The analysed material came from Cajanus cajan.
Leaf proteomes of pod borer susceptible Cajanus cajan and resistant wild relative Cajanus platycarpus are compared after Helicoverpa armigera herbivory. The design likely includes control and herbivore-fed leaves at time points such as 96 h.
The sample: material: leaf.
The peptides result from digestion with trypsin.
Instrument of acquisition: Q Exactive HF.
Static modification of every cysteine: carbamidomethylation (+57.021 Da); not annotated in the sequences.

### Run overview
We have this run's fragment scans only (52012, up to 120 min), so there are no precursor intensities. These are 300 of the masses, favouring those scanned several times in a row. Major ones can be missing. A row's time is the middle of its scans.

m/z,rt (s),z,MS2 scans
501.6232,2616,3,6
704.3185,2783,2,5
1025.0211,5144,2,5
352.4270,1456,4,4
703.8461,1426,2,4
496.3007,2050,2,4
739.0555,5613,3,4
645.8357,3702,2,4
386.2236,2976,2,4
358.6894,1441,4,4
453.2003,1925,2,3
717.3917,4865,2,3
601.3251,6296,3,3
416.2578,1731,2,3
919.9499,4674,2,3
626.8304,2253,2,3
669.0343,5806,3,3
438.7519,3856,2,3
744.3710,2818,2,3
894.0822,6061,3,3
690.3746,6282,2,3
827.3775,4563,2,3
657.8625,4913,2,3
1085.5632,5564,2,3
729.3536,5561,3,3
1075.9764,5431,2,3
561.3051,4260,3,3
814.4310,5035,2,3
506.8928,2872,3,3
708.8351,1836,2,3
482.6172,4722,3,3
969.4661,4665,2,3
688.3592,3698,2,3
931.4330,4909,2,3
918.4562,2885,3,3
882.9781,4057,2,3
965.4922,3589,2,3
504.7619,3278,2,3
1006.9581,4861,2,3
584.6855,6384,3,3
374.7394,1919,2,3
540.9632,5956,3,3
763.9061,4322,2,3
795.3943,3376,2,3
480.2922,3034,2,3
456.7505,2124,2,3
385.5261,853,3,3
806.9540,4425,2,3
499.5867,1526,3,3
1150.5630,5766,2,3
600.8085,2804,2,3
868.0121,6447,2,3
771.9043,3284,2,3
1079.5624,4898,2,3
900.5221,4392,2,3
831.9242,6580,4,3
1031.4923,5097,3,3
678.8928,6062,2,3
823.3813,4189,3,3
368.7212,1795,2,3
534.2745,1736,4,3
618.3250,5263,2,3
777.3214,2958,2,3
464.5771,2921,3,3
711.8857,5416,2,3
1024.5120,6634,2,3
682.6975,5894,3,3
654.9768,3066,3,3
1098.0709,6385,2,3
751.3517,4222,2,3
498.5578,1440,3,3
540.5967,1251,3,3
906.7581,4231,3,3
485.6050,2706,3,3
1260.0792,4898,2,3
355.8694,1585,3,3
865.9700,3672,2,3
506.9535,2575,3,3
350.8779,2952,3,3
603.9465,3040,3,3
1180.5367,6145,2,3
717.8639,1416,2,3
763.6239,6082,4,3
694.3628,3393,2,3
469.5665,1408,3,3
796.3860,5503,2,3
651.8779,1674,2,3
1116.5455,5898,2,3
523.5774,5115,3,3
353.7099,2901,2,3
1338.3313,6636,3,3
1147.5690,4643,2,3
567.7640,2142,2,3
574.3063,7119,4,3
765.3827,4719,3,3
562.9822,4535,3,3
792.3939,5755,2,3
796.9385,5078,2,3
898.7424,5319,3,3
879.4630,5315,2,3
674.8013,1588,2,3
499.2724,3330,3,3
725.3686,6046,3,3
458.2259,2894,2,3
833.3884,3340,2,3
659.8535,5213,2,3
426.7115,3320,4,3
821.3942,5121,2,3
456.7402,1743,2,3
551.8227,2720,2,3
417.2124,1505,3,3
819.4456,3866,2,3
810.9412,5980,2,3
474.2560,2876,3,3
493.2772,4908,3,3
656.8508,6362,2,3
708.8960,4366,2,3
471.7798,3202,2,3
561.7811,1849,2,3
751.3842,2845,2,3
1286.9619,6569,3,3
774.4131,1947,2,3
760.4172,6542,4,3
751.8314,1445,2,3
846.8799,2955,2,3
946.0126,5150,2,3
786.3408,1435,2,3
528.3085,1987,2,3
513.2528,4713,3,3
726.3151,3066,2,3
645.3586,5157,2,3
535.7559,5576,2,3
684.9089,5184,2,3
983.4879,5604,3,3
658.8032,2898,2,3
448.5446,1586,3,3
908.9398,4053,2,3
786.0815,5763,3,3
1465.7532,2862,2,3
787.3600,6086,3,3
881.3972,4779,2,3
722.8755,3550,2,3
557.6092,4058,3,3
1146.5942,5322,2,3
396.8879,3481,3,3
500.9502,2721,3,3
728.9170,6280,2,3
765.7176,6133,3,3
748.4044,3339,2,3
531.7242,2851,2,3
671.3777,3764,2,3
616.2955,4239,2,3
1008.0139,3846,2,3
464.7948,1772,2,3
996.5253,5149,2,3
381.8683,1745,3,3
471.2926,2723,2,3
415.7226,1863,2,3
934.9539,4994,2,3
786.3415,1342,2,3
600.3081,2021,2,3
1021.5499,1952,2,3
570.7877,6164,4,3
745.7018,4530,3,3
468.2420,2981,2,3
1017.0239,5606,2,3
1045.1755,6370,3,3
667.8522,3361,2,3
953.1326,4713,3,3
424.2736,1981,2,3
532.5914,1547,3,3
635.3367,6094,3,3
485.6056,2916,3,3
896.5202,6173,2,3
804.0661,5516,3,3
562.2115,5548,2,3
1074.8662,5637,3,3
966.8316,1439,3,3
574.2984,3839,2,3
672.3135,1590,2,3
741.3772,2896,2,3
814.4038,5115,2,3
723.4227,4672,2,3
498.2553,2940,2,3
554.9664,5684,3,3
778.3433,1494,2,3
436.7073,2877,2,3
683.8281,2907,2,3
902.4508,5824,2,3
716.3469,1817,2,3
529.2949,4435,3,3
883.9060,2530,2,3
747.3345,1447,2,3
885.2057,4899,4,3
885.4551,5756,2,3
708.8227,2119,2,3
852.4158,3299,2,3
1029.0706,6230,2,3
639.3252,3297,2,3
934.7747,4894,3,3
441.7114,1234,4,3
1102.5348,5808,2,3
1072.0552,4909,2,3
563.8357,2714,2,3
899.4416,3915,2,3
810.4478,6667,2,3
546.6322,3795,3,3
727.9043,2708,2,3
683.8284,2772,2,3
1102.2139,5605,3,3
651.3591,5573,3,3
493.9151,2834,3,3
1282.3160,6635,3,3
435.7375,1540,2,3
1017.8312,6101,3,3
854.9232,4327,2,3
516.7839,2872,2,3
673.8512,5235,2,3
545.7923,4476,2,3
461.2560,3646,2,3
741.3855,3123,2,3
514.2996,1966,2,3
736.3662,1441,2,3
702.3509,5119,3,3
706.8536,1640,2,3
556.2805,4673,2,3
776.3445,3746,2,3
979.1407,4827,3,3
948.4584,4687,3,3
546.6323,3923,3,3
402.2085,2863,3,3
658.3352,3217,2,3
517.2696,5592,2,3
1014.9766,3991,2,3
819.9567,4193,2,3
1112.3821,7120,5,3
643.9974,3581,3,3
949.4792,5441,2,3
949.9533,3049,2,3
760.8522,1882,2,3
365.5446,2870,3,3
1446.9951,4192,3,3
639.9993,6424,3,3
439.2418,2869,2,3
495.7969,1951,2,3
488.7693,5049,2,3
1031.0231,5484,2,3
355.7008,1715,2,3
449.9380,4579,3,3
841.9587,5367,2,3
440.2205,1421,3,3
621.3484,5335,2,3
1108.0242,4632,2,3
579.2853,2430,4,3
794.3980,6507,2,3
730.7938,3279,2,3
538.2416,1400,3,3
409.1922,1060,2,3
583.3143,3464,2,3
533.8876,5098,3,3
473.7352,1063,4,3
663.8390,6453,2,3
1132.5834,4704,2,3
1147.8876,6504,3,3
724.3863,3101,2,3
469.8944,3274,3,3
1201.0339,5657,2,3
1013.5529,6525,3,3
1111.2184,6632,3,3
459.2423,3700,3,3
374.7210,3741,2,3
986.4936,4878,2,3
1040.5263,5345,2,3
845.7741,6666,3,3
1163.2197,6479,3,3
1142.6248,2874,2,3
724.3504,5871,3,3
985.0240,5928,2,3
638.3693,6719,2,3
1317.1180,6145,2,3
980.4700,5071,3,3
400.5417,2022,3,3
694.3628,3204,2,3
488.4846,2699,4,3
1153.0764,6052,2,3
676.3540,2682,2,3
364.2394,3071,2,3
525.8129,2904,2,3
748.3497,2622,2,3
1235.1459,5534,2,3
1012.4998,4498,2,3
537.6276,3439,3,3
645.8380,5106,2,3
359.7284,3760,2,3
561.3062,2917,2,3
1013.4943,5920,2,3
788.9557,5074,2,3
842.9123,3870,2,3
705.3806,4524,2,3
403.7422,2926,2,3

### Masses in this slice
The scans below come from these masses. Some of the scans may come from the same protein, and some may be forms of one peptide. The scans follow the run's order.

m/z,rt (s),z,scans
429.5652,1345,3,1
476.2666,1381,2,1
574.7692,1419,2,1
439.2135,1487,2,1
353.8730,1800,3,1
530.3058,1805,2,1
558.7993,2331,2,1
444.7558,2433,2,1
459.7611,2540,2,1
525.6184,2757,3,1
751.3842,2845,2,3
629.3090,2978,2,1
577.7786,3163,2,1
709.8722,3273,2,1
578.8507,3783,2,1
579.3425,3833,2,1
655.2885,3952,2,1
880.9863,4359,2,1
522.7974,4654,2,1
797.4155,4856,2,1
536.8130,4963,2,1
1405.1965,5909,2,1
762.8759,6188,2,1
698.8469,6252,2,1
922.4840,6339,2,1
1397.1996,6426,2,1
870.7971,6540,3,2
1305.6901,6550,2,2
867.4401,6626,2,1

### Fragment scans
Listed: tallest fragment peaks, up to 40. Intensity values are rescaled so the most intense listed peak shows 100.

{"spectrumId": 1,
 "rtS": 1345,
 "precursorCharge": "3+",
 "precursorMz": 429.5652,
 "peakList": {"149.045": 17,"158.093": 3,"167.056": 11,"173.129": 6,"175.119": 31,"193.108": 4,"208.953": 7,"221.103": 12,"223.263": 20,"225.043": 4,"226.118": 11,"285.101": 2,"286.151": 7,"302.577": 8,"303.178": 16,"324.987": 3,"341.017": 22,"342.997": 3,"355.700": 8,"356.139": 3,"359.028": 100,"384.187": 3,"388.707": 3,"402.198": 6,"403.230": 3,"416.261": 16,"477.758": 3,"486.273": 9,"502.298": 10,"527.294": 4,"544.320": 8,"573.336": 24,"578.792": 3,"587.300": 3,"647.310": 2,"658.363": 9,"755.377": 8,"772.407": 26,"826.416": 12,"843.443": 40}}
Fragment matches: y1 +R = 175.119, y2 +Q = 303.178, y3 +L = 416.261, y4 +Q = 544.320, y5 +N = 658.363, y6 +N = 772.407, y7 +A = 843.443, y8(2+) +K = 486.273, y10(2+) +SD = 587.300, y1-17 = 158.093, y2-17 = 286.151, y4-17 = 527.294, y6-17 = 755.377, y7-17 = 826.416, y8-17(2+) = 477.758, y10-17(2+) = 578.792, a2 = 173.129, internal SDKA = 402.198
Shortlist:
1. LSDKANNQLQR 0.99

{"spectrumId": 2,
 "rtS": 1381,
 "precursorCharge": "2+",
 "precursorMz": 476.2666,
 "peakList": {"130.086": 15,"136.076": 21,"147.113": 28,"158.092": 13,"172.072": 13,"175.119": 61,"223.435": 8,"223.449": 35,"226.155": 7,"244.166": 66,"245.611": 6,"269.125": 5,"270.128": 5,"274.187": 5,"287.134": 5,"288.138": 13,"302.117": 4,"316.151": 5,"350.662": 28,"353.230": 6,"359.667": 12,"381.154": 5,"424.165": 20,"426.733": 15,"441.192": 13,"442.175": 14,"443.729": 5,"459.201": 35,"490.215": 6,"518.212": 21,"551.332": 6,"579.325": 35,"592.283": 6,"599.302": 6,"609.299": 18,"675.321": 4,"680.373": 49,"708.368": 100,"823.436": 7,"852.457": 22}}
Fragment matches: y1 +K = 147.113, y2 +P = 244.166, y5 +PEE = 599.302, y7 +PR = 852.457, y7(2+) = 426.733, b3 +VPR = 353.230, b5 +PE = 579.325, b6 +E = 708.368, y1-17 = 130.086, y2-18 = 226.155, a5 = 551.332, a6 = 680.373, internal PRPEE = 609.299
Shortlist:
1. VPRPEEPK 0.98

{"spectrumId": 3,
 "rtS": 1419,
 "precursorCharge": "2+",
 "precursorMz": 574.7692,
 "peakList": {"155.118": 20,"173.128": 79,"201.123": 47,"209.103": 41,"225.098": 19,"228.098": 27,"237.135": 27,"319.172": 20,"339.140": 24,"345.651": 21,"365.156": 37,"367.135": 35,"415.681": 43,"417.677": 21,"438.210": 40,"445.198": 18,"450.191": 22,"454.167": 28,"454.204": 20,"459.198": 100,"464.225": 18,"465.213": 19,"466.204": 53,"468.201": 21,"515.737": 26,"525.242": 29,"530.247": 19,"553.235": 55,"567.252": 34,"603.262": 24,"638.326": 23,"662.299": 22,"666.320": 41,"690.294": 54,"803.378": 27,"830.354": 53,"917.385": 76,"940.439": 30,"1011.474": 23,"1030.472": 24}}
Fragment matches: y3 +SGR = 319.172, y8 = 940.439, y9 +A = 1011.474, b2 +HA = 209.103, b7 = 830.354, b7(2+) = 415.681, b8 +S = 917.385, b8(2+) = 459.198, b8-18(2+) = 450.191
Shortlist:
1. HATYIEDSGR 0.85

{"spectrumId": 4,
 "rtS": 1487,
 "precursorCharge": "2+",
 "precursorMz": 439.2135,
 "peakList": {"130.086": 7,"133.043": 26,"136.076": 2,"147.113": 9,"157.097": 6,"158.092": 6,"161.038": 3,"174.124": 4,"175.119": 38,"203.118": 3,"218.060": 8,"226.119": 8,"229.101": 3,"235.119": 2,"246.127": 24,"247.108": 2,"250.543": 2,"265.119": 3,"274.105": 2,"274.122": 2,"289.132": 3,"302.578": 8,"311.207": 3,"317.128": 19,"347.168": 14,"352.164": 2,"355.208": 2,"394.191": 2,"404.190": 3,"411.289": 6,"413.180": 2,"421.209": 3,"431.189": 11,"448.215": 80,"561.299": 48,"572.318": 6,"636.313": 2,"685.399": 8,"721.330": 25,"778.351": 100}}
Fragment matches: y1 +R = 175.119, y3 +GD = 347.168, y4 +T = 448.215, y5 +I = 561.299, y6 +C = 721.330, y7 +G = 778.351, b2 +VG = 157.097, b3 +C = 317.128, y1-17 = 158.092, y4-17 = 431.189, y6-18(2+) = 352.164, a3 = 289.132, internal GC = 218.060, internal CI-28 = 246.127, internal TGD = 274.105, internal CI = 274.122, imm C(cam) = 133.043
Shortlist:
1. VGCITGDR 0.99

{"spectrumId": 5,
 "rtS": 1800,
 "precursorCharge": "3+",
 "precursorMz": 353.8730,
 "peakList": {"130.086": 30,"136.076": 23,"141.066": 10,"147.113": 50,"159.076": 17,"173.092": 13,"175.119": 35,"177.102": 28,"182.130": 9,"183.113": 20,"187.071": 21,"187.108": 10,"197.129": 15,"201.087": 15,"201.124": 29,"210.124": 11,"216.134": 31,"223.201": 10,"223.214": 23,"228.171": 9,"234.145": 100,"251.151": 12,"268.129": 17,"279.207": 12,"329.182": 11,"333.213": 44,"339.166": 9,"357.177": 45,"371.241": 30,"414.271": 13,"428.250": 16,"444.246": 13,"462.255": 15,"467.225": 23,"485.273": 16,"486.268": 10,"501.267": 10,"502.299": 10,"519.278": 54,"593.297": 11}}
Fragment matches: y1 +K = 147.113, y2 +S = 234.145, y3 +V = 333.213, y4 +E = 462.255, y5 +G = 519.278, b2 +VK = 228.171, b4 +AE = 428.250, y1-17 = 130.086, y2-18 = 216.134, y4-18 = 444.246, y5-18 = 501.267, internal GE-28 = 159.076, internal AE-28 = 173.092, internal GE = 187.071, internal VS = 187.108, internal AE = 201.087, internal KAE = 329.182
Shortlist:
1. VKAEIGEVSK 0.99

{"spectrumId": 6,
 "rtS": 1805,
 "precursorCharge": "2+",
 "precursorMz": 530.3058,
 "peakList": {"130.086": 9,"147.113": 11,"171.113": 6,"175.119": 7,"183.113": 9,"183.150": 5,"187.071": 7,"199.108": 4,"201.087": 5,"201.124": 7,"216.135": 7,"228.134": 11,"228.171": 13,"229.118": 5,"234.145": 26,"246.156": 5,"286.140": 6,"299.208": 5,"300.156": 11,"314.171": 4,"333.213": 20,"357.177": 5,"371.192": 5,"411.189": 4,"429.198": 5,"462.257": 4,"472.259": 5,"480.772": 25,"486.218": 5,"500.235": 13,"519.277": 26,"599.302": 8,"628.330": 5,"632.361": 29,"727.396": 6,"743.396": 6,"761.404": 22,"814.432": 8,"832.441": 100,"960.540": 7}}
Same neutral mass as scan 5, at another charge and at about the same time. Recurring here: that scan's b2, y1, y2, y3, y4 and y5.
Fragment matches: y1 +K = 147.113, y2 +S = 234.145, y3 +V = 333.213, y4 +E = 462.257, y5 +G = 519.277, y6 +I = 632.361, y7 +E = 761.404, y8 +A = 832.441, y9 +K = 960.540, y9(2+) = 480.772, b2 +VK = 228.171, b3 +A = 299.208, b7 = 727.396, y1-17 = 130.086, y2-18 = 216.135, y7-18 = 743.396, y8-18 = 814.432, y9-17(2+) = 472.259, internal IG = 171.113, internal GE = 187.071, internal AE = 201.087, internal EV-28 = 201.124, internal EV = 229.118, internal GEV = 286.140, internal EIG = 300.156, internal AEI = 314.171, internal AEIG = 371.192, internal EIGE = 429.198
Shortlist:
1. VKAEIGEVSK 0.99

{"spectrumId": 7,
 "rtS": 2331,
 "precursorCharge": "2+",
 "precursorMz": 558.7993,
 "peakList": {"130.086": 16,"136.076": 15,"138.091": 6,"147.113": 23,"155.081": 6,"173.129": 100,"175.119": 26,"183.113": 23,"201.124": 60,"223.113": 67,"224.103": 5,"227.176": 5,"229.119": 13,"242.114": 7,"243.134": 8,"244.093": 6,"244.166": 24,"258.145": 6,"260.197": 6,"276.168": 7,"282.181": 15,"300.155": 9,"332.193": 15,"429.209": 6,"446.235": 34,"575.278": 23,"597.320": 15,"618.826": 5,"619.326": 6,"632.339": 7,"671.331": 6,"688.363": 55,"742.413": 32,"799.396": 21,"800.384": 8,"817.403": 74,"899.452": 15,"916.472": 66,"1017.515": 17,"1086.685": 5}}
Fragment matches: y1 +K = 147.113, y3 +GQ = 332.193, y4 +N = 446.235, y5 +E = 575.278, y6 +L = 688.363, y7 +E = 817.403, y8 +V = 916.472, y9 +T = 1017.515, b2 +VT = 201.124, y1-17 = 130.086, y2-17 = 258.145, y4-17 = 429.209, y6-17 = 671.331, y7-18 = 799.396, y7-17 = 800.384, y8-17 = 899.452, b2-18 = 183.113, b3-18 = 282.181, a2 = 173.129, internal VE = 229.119, internal EL = 243.134, internal EN = 244.093
Shortlist:
1. VTVELENGQK 0.99

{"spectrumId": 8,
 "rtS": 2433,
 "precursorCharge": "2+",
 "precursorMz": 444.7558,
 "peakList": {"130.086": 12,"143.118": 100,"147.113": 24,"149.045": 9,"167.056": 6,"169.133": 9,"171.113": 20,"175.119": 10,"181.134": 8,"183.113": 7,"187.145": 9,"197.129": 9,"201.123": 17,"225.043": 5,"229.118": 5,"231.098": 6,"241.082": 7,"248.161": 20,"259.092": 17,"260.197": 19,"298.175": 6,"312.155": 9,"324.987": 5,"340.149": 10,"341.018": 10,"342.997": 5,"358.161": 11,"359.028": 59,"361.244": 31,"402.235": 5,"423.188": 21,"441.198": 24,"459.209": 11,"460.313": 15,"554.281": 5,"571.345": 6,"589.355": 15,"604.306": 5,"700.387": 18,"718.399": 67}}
Fragment matches: y1 +K = 147.113, y2 +L = 260.197, y3 +T = 361.244, y4 +V = 460.313, y5 +E = 589.355, y6 +E = 718.399, b2 +AV = 171.113, y1-17 = 130.086, y5-18 = 571.345, y6-18 = 700.387, a2 = 143.118, internal VT-18 = 183.113, internal VT = 201.123, internal VE = 229.118, internal EE-28 = 231.098, internal EE-18 = 241.082, internal EE = 259.092, internal VEE-18 = 340.149, internal VEE = 358.161, internal EEVT = 459.209
Shortlist:
1. AVEEVTLK 0.99

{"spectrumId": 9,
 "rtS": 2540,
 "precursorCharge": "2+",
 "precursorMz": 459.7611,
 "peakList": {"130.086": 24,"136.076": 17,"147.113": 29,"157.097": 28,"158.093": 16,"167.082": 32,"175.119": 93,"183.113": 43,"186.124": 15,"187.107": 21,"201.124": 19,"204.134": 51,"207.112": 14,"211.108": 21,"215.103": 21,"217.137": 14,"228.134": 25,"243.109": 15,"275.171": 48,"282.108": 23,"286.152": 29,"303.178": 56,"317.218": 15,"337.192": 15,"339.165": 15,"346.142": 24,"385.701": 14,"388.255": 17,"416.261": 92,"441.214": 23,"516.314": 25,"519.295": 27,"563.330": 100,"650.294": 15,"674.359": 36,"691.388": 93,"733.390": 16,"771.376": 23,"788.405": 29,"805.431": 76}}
Fragment matches: y1 +R = 175.119, y2 +Q = 303.178, y3 +I = 416.261, y4 +F = 563.330, y5 +Q = 691.388, y6 +N = 805.431, b2 +LN = 228.134, y1-17 = 158.093, y2-17 = 286.152, y5-17 = 674.359, y6-17 = 788.405, b2-17 = 211.108, b3-17 = 339.165, internal NQ = 243.109
Shortlist:
1. LNQFIQR 0.99

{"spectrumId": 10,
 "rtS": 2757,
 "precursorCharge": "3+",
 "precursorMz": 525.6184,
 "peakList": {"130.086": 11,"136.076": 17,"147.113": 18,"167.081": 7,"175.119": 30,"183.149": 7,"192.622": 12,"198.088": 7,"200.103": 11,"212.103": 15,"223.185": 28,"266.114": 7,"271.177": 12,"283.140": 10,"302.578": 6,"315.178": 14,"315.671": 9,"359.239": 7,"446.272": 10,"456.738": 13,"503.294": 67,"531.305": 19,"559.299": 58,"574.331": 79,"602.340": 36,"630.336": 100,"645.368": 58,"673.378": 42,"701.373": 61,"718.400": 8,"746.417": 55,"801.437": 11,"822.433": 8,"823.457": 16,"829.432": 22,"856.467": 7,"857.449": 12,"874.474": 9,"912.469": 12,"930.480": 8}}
Fragment matches: y1 +R = 175.119, y3 +AI = 359.239, y4 +S = 446.272, y5 +G = 503.294, y6 +A = 574.331, y7 +A = 645.368, y8 +T = 746.417, y9 +Q = 874.474, b3 +RGT = 315.178, b5 +PF = 559.299, b6 +A = 630.336, b6(2+) = 315.671, b7 +A = 701.373, b8 +Q = 829.432, b9 +T = 930.480, y2-17 = 271.177, y9-18 = 856.467, y9-17 = 857.449, b9-18 = 912.469, b9-18(2+) = 456.738, a5 = 531.305, a6 = 602.340, a7 = 673.378, a8 = 801.437, internal AQ = 200.103
Shortlist:
1. RGTPFAAQTAAGSAIR 0.99

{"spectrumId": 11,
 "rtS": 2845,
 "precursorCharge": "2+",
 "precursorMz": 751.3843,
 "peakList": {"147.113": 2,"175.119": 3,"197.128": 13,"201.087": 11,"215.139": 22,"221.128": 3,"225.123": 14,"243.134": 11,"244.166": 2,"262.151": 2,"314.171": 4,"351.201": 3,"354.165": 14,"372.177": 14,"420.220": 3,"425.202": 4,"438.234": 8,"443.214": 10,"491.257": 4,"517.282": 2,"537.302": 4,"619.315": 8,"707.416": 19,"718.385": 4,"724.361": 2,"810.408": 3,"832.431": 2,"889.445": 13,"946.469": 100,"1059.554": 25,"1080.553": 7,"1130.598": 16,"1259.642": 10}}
Fragment matches: y1 +R = 175.119, y2 +S = 262.151, y4 +SA = 420.220, y5 +A = 491.257, y6 +Q = 619.315, y7 +V = 718.385, y8 +N = 832.431, y9 +G = 889.445, y10 +G = 946.469, y11 +I = 1059.554, y12 +A = 1130.598, y13 +E = 1259.642, b2 +EI = 243.134, b3 +E = 372.177, b4 +A = 443.214, b2-18 = 225.123, b3-18 = 354.165, b4-18 = 425.202, a2 = 215.139, internal EA = 201.087, internal IEA = 314.171
Shortlist:
1. EIEAIGGNVQASASR 0.99

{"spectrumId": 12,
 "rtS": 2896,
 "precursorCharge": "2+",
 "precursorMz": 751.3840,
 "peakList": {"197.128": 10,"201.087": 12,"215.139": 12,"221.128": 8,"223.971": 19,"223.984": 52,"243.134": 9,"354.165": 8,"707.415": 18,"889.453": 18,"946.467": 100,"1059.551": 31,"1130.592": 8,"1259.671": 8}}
The same precursor as scan 11. The peaks in common include scan 11's b2, y9, y10, y11 and y12.
Fragment matches: y9 = 889.453, y10 +G = 946.467, y11 +I = 1059.551, y12 +A = 1130.592, b2 +EI = 243.134, b3-18 = 354.165, a2 = 215.139, internal EA = 201.087
Shortlist:
1. EIEAIGGNVQASASR 0.90

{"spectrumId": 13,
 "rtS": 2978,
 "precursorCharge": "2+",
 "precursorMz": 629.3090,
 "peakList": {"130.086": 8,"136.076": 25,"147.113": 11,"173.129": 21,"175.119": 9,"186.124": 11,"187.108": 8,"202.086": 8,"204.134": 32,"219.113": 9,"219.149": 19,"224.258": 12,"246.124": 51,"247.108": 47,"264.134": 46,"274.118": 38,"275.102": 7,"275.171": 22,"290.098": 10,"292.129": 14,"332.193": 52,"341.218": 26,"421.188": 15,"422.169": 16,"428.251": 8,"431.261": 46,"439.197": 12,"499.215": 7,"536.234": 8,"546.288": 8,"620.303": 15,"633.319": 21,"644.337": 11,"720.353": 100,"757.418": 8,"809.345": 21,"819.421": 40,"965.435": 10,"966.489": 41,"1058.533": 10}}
Fragment matches: y1 +K = 147.113, y2 +G = 204.134, y3 +A = 275.171, y4 +G = 332.193, y5 +V = 431.261, y6 +D = 546.288, y7 +S = 633.319, y8 +S = 720.353, y9 +V = 819.421, y10 +F = 966.489, b2 +QY = 292.129, b3 +F = 439.197, y1-17 = 130.086, y2-18 = 186.124, y2-17 = 187.108, b2-18 = 274.118, b2-17 = 275.102, b3-18 = 421.188, b3-17 = 422.169, b7-18 = 809.345, b9-18 = 965.435, a2 = 264.134, precursor-18(2+) = 620.303, internal SSD = 290.098, imm Y = 136.076
Shortlist:
1. QYFVSSDVGAGK 0.99

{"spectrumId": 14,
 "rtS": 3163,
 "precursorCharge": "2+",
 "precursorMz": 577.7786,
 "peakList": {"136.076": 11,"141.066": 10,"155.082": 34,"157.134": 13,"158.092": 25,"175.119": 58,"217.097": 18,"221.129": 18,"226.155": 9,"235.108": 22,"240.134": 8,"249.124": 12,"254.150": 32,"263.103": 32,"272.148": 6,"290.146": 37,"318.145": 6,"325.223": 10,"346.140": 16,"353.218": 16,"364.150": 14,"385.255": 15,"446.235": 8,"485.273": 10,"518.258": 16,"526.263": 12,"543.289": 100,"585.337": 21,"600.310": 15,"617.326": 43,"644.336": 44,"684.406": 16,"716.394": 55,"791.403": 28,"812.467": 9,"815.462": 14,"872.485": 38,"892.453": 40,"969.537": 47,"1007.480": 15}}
Fragment matches: y1 +R = 175.119, y4 +AAE = 446.235, y5 +P = 543.289, y5(2+) = 272.148, y6 +T = 644.336, y7 +F = 791.403, y8 +T = 892.453, y9 +D = 1007.480, b2 +FD = 263.103, b3 +T = 364.150, y1-17 = 158.092, y5-17 = 526.263, b3-18 = 346.140, a2 = 235.108, internal TF-28 = 221.129, internal PAA = 240.134, internal TF = 249.124
Shortlist:
1. FDTFTPAAER 0.99
Probably co-isolated: NAPGVVVIDDR, 2+, precursor 577.81. Ions: y2 = 290.146, y4 = 518.258, y5 = 617.326, y6 = 716.394, y7 = 815.462, y8 = 872.485, y9 = 969.537

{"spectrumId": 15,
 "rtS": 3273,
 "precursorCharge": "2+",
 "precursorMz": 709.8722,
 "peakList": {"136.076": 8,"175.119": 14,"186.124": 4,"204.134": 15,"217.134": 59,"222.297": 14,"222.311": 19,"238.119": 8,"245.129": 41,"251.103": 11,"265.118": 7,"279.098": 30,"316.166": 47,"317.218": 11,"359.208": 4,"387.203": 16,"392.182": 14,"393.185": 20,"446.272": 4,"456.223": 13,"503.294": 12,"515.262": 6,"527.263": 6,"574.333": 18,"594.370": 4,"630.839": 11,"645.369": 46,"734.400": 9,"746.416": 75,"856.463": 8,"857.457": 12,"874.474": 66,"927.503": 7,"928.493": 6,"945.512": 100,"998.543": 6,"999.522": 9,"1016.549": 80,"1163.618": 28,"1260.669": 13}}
Compared with scan 10, this peptide measures about 156.10 Da lighter. Shared peaks include scan 10's y1, y4, y5, y6, y7, y8 and y9.
Fragment matches: y1 +R = 175.119, y4 +SAI = 446.272, y5 +G = 503.294, y6 +A = 574.333, y7 +A = 645.369, y8 +T = 746.416, y9 +Q = 874.474, y10 +A = 945.512, y11 +A = 1016.549, y12 +F = 1163.618, y13 +P = 1260.669, y13(2+) = 630.839, y9-18 = 856.463, y9-17 = 857.457, y10-18 = 927.503, y10-17 = 928.493, y11-18 = 998.543, y11-17 = 999.522, b3-18 = 238.119, b5-18 = 456.223, b6-18 = 527.263, internal PF-28 = 217.134, internal PF = 245.129, internal PFA = 316.166, internal PFAA = 387.203, internal PFAAQ = 515.262
Shortlist:
1. GTPFAAQTAAGSAIR 0.99

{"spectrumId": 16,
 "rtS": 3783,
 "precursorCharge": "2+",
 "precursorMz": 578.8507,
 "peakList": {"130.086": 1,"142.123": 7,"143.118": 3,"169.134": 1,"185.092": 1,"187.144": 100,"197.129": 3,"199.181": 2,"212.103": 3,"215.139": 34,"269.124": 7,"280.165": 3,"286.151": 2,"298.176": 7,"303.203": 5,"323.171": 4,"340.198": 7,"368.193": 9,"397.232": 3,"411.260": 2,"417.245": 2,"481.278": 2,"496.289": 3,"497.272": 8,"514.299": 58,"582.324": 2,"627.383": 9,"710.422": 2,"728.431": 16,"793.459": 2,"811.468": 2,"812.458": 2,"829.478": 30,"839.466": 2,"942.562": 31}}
Fragment matches: y3 +GVK = 303.203, y4 +N = 417.245, y5 +P = 514.299, y6 +L = 627.383, y7 +T = 728.431, y8 +T = 829.478, y9 +I = 942.562, b2 +TI = 215.139, y1-17 = 130.086, y5-17 = 497.272, y7-18 = 710.422, y8-18 = 811.468, y8-17 = 812.458, b2-18 = 197.129, b4-18 = 411.260, a2 = 187.144, internal PN = 212.103, internal PNG = 269.124, internal PNGV = 368.193
Shortlist:
1. TIITTLPNGVK 0.99

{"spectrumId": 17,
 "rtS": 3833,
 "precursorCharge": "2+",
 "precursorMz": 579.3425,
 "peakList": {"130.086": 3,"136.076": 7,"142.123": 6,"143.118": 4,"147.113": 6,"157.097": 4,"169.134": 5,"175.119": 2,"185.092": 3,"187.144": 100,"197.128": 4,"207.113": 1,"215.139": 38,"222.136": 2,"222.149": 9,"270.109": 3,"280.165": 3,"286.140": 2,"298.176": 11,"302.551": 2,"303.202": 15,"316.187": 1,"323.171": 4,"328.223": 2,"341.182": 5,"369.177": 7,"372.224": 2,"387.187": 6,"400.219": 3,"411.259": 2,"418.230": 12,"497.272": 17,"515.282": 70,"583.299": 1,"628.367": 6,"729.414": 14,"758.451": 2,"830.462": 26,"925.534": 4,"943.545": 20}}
Relative to scan 16, the neutral mass is about 0.98 Da heavier. Recurring here: that scan's b2 and y3. Shifted by that mass: that scan's y4 to 418.230, y5 to 515.282, y6 to 628.367, y7 to 729.414, y8 to 830.462.
Fragment matches: y1 +K = 147.113, y3 +GV = 303.202, y4 +N[Deamidated] = 418.230, y5 +P = 515.282, y6 +L = 628.367, y7 +T = 729.414, y8 +T = 830.462, y9 +I = 943.545, b2 +TI = 215.139, b3 +I = 328.223, y1-17 = 130.086, y4-18 = 400.219, y9-18 = 925.534, b2-18 = 197.128, b4-18 = 411.259, a2 = 187.144, internal GV = 157.097, internal PN[Deamidated]G = 270.109, internal ITT-18 = 298.176, internal ITT = 316.187, internal PN[Deamidated]GV = 369.177
Shortlist:
1. TIITTLPN[Deamidated]GVK 0.99

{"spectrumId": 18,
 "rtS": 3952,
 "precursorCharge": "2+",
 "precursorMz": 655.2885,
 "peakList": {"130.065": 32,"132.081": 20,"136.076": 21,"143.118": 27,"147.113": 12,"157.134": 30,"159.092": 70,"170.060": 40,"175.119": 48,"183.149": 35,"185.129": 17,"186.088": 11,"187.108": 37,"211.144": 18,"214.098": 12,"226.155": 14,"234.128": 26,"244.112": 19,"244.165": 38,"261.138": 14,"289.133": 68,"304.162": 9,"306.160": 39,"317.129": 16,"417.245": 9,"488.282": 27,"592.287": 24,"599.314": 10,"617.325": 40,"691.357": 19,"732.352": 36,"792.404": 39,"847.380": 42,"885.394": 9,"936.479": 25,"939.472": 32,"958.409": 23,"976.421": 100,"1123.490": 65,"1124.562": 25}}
Fragment matches: -
Shortlist: no confident match

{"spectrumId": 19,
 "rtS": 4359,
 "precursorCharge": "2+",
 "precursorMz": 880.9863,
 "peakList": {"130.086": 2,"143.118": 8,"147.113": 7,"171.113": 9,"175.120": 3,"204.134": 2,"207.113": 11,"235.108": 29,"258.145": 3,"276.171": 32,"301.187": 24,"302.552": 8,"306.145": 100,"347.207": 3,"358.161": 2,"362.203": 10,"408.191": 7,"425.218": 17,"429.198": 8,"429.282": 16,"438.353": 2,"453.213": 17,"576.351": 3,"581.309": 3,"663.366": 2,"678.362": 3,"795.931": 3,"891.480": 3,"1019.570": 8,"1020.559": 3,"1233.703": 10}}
Compared with scan 8, this peptide measures about 872.46 Da heavier. Shared peaks include that scan's b2 and y1. Shifted by that mass: that scan's y3 to 1233.703 (y11 here).
Fragment matches: y1 +K = 147.113, y3 +SQ = 362.203, y6 +TSI = 663.366, y8 +DI = 891.480, y9 +K = 1019.570, y11 +TL = 1233.703, y14(2+) +EEV = 795.931, b2 +AV = 171.113, b4 +EE = 429.198, y1-17 = 130.086, y2-17 = 258.145, a2 = 143.118, internal VEE = 358.161
Shortlist:
1. AVEEVTLKDITSISQK 0.99

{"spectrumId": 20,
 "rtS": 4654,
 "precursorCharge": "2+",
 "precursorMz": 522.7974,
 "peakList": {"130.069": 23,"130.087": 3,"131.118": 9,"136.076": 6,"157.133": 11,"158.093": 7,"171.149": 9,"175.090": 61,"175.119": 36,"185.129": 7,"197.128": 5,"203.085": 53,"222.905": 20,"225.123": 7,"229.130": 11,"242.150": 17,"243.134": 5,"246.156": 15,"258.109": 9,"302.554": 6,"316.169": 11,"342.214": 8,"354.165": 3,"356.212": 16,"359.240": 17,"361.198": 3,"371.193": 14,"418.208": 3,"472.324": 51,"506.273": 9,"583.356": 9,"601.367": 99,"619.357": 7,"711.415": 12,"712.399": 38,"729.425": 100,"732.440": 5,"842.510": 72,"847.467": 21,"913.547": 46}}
Fragment matches: y1 +R = 175.119, y2 +A = 246.156, y3 +L = 359.240, y4 +I = 472.324, y5 +E = 601.367, y6 +Q = 729.425, y7 +L = 842.510, y8 +A = 913.547, b2 +MA = 203.085, b3 +L = 316.169, y1-17 = 158.093, y2-17 = 229.130, y3-17 = 342.214, y5-18 = 583.356, y6-18 = 711.415, y6-17 = 712.399, y6-18(2+) = 356.212, a2 = 175.090, internal AL-28 = 157.133, internal AL = 185.129, internal EI-18 = 225.123, internal LQ = 242.150, internal EI = 243.134, internal QE = 258.109, internal LQE = 371.193
Shortlist:
1. MALQEILAR 0.99

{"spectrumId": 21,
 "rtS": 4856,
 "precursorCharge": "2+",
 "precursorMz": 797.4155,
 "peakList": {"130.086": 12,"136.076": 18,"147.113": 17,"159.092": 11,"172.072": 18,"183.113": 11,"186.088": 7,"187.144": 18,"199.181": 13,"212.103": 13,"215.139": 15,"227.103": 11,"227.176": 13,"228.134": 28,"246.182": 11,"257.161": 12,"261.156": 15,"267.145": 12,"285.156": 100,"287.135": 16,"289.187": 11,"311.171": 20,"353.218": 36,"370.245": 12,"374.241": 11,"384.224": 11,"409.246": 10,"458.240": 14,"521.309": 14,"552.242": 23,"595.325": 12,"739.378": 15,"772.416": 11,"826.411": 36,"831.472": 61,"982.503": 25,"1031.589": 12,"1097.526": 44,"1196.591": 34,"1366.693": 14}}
Fragment matches: y1 +K = 147.113, y2 +V = 246.182, y3 +Y = 409.246, y4 +W = 595.325, y6 +GS = 739.378, y7 +S = 826.411, y9 +GV = 982.503, y10 +D = 1097.526, y11 +V = 1196.591, y13 +GL = 1366.693, b2 +IN = 228.134, b3 +G = 285.156, y1-17 = 130.086, b3-18 = 267.145, a3 = 257.161, internal NG = 172.072, internal NGLV = 384.224, imm Y = 136.076, imm W = 159.092
Shortlist:
1. INGLVDGVSGSWYVK 0.99

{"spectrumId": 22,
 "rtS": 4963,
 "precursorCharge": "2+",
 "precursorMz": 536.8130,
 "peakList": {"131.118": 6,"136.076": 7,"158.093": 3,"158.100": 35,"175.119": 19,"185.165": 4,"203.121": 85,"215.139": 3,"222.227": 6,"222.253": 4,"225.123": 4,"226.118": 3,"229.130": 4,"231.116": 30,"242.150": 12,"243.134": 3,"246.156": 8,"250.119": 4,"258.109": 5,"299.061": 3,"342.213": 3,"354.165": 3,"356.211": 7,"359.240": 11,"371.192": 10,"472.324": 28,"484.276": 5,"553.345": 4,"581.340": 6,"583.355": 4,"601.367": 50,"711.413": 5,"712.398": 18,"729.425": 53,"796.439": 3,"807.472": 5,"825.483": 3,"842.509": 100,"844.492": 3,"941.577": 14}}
Fragment matches: y1 +R = 175.119, y2 +A = 246.156, y3 +L = 359.240, y4 +I = 472.324, y5 +E = 601.367, y6 +Q = 729.425, y7 +L = 842.509, y8 +V = 941.577, b2 +MV = 231.116, y1-17 = 158.093, y2-17 = 229.130, y3-17 = 342.213, y5-18 = 583.355, y6-18 = 711.413, y6-17 = 712.398, y6-18(2+) = 356.211, y7-17 = 825.483, a2 = 203.121, internal EI-28 = 215.139, internal EI-18 = 225.123, internal LQ = 242.150, internal EI = 243.134, internal QE = 258.109, internal LQE = 371.192, internal LQEI = 484.276
Shortlist:
1. MVLQEILAR 0.99

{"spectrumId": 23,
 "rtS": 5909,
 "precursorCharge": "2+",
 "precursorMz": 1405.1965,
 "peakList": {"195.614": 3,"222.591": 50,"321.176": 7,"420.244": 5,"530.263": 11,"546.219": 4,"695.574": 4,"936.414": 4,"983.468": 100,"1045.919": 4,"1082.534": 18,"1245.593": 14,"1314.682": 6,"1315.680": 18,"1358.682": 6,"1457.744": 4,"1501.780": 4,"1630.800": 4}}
Fragment matches: y3 +SSK = 321.176, y4 +V = 420.244, y9 = 983.468, y10 +V = 1082.534, y11 +Y = 1245.593, y12 +L = 1358.682, y13 +V = 1457.744, internal PLTM[Oxidation]A = 530.263
Shortlist:
1. LISSPLTM[Oxidation]ASYGDVLYVPSYESVSSK 0.90

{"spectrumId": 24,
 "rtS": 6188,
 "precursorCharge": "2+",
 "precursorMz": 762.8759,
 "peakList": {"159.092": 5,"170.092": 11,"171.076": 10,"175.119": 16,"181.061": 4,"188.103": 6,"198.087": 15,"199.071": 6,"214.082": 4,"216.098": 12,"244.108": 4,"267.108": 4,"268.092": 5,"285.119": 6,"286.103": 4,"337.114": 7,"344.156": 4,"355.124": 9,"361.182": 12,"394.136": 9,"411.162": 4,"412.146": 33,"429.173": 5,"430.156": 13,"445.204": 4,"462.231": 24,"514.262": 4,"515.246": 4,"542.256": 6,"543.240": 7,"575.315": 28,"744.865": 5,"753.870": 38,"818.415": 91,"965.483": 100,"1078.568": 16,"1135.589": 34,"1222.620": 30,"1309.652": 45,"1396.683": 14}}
Fragment matches: y1 +R = 175.119, y3 +GE = 361.182, y4 +T = 462.231, y5 +L = 575.315, y7 +GW = 818.415, y8 +F = 965.483, y9 +L = 1078.568, y10 +G = 1135.589, y11 +S = 1222.620, y12 +S = 1309.652, y13 +S = 1396.683, b2 +QS = 216.098, y3-17 = 344.156, y4-17 = 445.204, b2-18 = 198.087, b2-17 = 199.071, b3-18 = 285.119, b3-17 = 286.103, b5-18 = 429.173, b5-17 = 430.156, b6-18 = 542.256, b6-17 = 543.240, a2 = 188.103, precursor-18(2+) = 753.870, internal GW = 244.108, imm W = 159.092
Shortlist:
1. QSSSGLFGWLTGER 0.99

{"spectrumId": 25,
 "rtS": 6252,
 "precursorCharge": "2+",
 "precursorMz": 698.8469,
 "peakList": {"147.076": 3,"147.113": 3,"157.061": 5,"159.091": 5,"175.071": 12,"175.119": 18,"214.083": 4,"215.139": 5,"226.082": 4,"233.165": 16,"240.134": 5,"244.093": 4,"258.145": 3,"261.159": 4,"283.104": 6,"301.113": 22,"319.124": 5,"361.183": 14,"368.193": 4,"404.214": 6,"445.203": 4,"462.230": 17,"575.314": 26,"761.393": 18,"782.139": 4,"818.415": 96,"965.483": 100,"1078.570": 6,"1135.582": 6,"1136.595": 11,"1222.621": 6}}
Relative to scan 24, this peptide measures about 128.06 Da lighter. Shared peaks include scan 24's y3, y4, y5, y7, y8, y9, y10 and y11.
Fragment matches: y1 +R = 175.119, y3 +GE = 361.183, y4 +T = 462.230, y5 +L = 575.314, y6 +W = 761.393, y7 +G = 818.415, y8 +F = 965.483, y9 +L = 1078.570, y10 +G = 1135.582, y11 +S = 1222.621, b2 +SS = 175.071, b4 +SG = 319.124, y4-17 = 445.203, b2-18 = 157.061, b3-18 = 244.093, b4-18 = 301.113, a2 = 147.076, internal LT = 215.139, internal LF-28 = 233.165, internal SGL-18 = 240.134, internal SGL = 258.145, internal LF = 261.159, imm W = 159.091
Shortlist:
1. SSSGLFGWLTGER 0.99

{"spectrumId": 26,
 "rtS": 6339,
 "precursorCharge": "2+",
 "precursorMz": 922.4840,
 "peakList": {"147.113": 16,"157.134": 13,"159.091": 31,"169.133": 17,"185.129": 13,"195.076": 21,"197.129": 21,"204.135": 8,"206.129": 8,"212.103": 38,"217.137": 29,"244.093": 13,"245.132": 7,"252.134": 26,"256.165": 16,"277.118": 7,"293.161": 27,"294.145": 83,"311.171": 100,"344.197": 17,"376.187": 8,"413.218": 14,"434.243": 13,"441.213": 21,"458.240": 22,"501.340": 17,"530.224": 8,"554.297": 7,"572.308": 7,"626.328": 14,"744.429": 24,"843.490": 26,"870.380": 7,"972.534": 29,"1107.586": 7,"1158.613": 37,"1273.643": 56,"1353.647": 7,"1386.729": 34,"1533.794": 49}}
Fragment matches: y1 +K = 147.113, y4 +QLL = 501.340, y6 +NE = 744.429, y7 +V = 843.490, y8 +E = 972.534, y9 +W = 1158.613, y10 +D = 1273.643, y11 +L = 1386.729, y12 +F = 1533.794, b2 +NP = 212.103, b3 +V = 311.171, b4 +F = 458.240, b2-17 = 195.076, b3-18 = 293.161, b3-17 = 294.145, b4-17 = 441.213, b5-17 = 554.297, internal PV-28 = 169.133, internal PV = 197.129, internal NE = 244.093, internal PVF = 344.197, internal FLD = 376.187, internal DWEV = 530.224, internal PVFLD = 572.308, imm W = 159.091
Shortlist:
1. NPVFLDWEVNEQLLK 0.99

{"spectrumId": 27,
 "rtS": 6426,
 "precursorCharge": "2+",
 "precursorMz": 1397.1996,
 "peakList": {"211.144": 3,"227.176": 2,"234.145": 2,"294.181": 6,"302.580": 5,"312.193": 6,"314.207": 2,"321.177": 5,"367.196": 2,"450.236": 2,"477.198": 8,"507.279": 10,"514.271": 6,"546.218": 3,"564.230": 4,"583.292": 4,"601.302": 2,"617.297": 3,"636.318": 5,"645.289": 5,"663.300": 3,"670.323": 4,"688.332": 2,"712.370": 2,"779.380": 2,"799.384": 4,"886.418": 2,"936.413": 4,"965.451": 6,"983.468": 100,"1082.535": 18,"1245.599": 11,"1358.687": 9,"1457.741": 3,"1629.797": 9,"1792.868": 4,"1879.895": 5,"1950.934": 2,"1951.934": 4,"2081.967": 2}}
Compared with scan 23, the neutral mass is about 15.99 Da lighter. The peaks in common include scan 23's y3, y9, y10, y11, y12 and y13.
Fragment matches: y2 +SK = 234.145, y3 +S = 321.177, y5 +SV = 507.279, y6 +E = 636.318, y7 +Y = 799.384, y8 +S = 886.418, y9 +P = 983.468, y10 +V = 1082.535, y11 +Y = 1245.599, y12 +L = 1358.687, y13 +V = 1457.741, y15 +GD = 1629.797, y16 +Y = 1792.868, y17 +S = 1879.895, y18 +A = 1950.934, y19 +M = 2081.967, b2 +LI = 227.176, b3 +S = 314.207, y9-18 = 965.451, internal PL = 211.144, internal PLT-18 = 294.181, internal PLT = 312.193, internal PSYE = 477.198, internal PLTMA = 514.271, internal PSYES = 564.230, internal PLTMAS = 601.302, internal PSYESV = 663.300, y18+i = 1951.934
Shortlist:
1. LISSPLTMASYGDVLYVPSYESVSSK 0.99

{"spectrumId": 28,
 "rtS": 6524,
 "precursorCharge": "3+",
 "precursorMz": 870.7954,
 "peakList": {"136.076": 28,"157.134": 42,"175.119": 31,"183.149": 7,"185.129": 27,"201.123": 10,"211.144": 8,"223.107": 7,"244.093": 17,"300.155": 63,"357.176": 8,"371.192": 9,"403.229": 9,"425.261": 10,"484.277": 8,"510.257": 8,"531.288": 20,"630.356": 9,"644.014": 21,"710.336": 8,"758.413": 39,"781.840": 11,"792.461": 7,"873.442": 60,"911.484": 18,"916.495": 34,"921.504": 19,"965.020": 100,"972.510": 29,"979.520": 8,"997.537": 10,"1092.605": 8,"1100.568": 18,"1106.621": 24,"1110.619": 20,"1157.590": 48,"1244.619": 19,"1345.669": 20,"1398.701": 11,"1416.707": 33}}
Fragment matches: y1 +R = 175.119, y3 +LD = 403.229, y4 +Q = 531.288, y5 +V = 630.356, y6 +Q = 758.413, y7 +D = 873.442, y8 +V = 972.510, y9 +Q = 1100.568, y10 +G = 1157.590, y11 +S = 1244.619, y12 +T = 1345.669, y13 +A = 1416.707, b2 +AI = 185.129, b3 +D = 300.155, b5 +IA = 484.277, b9 = 911.484, y13-18 = 1398.701, a2 = 157.134, internal NE = 244.093, internal NEI = 357.176, internal DIAA = 371.192
Shortlist:
1. AIDIAANEILAVATSGQVDQVQLDR 0.99

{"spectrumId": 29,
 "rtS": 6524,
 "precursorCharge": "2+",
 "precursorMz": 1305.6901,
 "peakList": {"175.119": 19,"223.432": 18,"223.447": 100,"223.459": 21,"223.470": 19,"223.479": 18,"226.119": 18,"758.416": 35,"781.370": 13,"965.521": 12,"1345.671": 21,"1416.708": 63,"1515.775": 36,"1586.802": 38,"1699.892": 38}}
The same neutral mass as scan 28, in a different charge state and at about the same time. The peaks in common include scan 28's y1, y6, y12 and y13.
Fragment matches: y1 +R = 175.119, y6 = 758.416, y12 = 1345.671, y13 +A = 1416.708, y14 +V = 1515.775, y15 +A = 1586.802, y16 +L = 1699.892, b8-17 = 781.370
Shortlist:
1. AIDIAANEILAVATSGQVDQVQLDR 0.90

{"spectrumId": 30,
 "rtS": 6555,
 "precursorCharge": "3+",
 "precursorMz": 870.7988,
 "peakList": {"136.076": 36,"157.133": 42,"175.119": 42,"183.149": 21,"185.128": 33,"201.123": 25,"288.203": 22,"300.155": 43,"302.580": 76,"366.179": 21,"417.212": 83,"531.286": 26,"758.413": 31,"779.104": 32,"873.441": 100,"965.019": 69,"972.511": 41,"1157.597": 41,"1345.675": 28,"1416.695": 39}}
The same neutral mass as scan 29, at another charge. The peaks in common include scan 29's y1, y6, y12 and y13.
Fragment matches: y1 +R = 175.119, y4 +QLD = 531.286, y6 +QV = 758.413, y7 +D = 873.441, y8 +V = 972.511, y10 +GQ = 1157.597, y12 +TS = 1345.675, y13 +A = 1416.695, b2 +AI = 185.128, b3 +D = 300.155, a2 = 157.133
Shortlist:
1. AIDIAANEILAVATSGQVDQVQLDR 0.90

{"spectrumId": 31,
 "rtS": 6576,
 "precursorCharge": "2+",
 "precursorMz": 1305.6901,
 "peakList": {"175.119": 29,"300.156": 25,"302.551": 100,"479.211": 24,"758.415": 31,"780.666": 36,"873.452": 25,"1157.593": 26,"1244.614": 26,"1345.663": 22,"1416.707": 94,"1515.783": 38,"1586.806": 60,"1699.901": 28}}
Same precursor as scan 29. Recurring here: scan 29's y1, y6, y12, y13, y14, y15 and y16.
Fragment matches: y1 +R = 175.119, y6 = 758.415, y7 +D = 873.452, y10 +GQV = 1157.593, y11 +S = 1244.614, y12 +T = 1345.663, y13 +A = 1416.707, y14 +V = 1515.783, y15 +A = 1586.806, y16 +L = 1699.901, b3 +AID = 300.156
Shortlist:
1. AIDIAANEILAVATSGQVDQVQLDR 0.90

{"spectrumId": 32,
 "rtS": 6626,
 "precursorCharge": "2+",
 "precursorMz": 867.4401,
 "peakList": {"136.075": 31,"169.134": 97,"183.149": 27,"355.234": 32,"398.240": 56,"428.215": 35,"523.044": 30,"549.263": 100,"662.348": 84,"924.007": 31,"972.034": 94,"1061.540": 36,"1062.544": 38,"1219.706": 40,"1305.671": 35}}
Fragment matches: y6 = 549.263, y7 +L = 662.348, y10 +NWV = 1061.540, y12 +ML = 1305.671, y10+i = 1062.544
Shortlist:
1. LMPSMLNWVLGGNSSK 0.90

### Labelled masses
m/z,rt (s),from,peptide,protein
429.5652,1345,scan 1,LSDKANNQLQR,"Zeaxanthin epoxidase, chloroplastic (A0A151TIF9)"
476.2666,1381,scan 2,VPRPEEPK,Complex III subunit II (A0A151TKF1)
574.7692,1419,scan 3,HATYIEDSGR,Phosphopantothenate--cysteine ligase (A0A151TQE7)
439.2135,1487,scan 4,VGCITGDR,"Zeaxanthin epoxidase, chloroplastic (A0A151TIF9)"
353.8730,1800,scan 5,VKAEIGEVSK,Complex III subunit II (A0A151TKF1)
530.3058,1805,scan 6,VKAEIGEVSK,Complex III subunit II (A0A151TKF1)
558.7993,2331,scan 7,VTVELENGQK,"Zeaxanthin epoxidase, chloroplastic (A0A151TIF9)"
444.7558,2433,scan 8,AVEEVTLK,Complex III subunit II (A0A151TKF1)
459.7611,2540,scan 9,LNQFIQR,Phosphopantothenate--cysteine ligase (A0A151TQE7)
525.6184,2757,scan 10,RGTPFAAQTAAGSAIR,rps11
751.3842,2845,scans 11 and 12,EIEAIGGNVQASASR,Complex III subunit II (A0A151TKF1)
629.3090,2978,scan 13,QYFVSSDVGAGK,"Zeaxanthin epoxidase, chloroplastic (A0A151TIF9)"
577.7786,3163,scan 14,FDTFTPAAER,"Zeaxanthin epoxidase, chloroplastic (A0A151TIF9)"
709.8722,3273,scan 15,GTPFAAQTAAGSAIR,rps11
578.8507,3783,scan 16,TIITTLPNGVK,Complex III subunit II (A0A151TKF1)
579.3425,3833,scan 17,TIITTLPN[Deamidated]GVK,Complex III subunit II (A0A151TKF1)
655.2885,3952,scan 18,unknown,-
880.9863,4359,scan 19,AVEEVTLKDITSISQK,Complex III subunit II (A0A151TKF1)
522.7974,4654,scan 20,MALQEILAR,"Zeaxanthin epoxidase, chloroplastic (A0A151TIF9)"
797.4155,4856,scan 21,INGLVDGVSGSWYVK,"a variant or close relative of Zeaxanthin epoxidase, chloroplastic (A0A151TIF9)"
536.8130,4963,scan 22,MVLQEILAR,"a variant or close relative of Zeaxanthin epoxidase, chloroplastic (A0A151TIF9)"
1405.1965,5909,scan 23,LISSPLTM[Oxidation]ASYGDVLYVPSYESVSSK,Complex III subunit II (A0A151TKF1)
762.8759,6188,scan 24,QSSSGLFGWLTGER,Complex III subunit II (A0A151TKF1)
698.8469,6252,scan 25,SSSGLFGWLTGER,Complex III subunit II (A0A151TKF1)
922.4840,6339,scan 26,NPVFLDWEVNEQLLK,Complex III subunit II (A0A151TKF1)
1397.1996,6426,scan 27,LISSPLTMASYGDVLYVPSYESVSSK,Complex III subunit II (A0A151TKF1)
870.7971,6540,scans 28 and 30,AIDIAANEILAVATSGQVDQVQLDR,Complex III subunit II (A0A151TKF1)
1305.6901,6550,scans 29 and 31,AIDIAANEILAVATSGQVDQVQLDR,Complex III subunit II (A0A151TKF1)
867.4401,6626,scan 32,LMPSMLNWVLGGNSSK,"Zeaxanthin epoxidase, chloroplastic (A0A151TIF9)"

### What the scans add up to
- Scans 1, 4, 7, 13, 14, 20, 21, 22 and 32: 9 peptides of Zeaxanthin epoxidase, chloroplastic (KK1_013156, A0A151TIF9) or of its close relatives.
- Scans 2, 5, 6, 8, 11, 12, 16, 17, 19, 23, 24, 25, 26, 27, 28, 29, 30 and 31: 11 peptides of Complex III subunit II (KK1_023842, A0A151TKF1). These scans cover residues 64-77, 106-116, 170-184, 211-235, 312-319, 424-448 and 490-531 of its 535 residues.
- Scans 3 and 9: 2 peptides of Phosphopantothenate--cysteine ligase (KK1_008447, A0A151TQE7). These scans cover residues 38-44 and 313-322 of its 322 residues.
- Scans 10 and 15: 2 peptides of Small ribosomal subunit protein uS11c (rps11, A0A1D8DAT4). These scans cover residues 66-81 of its 138 residues.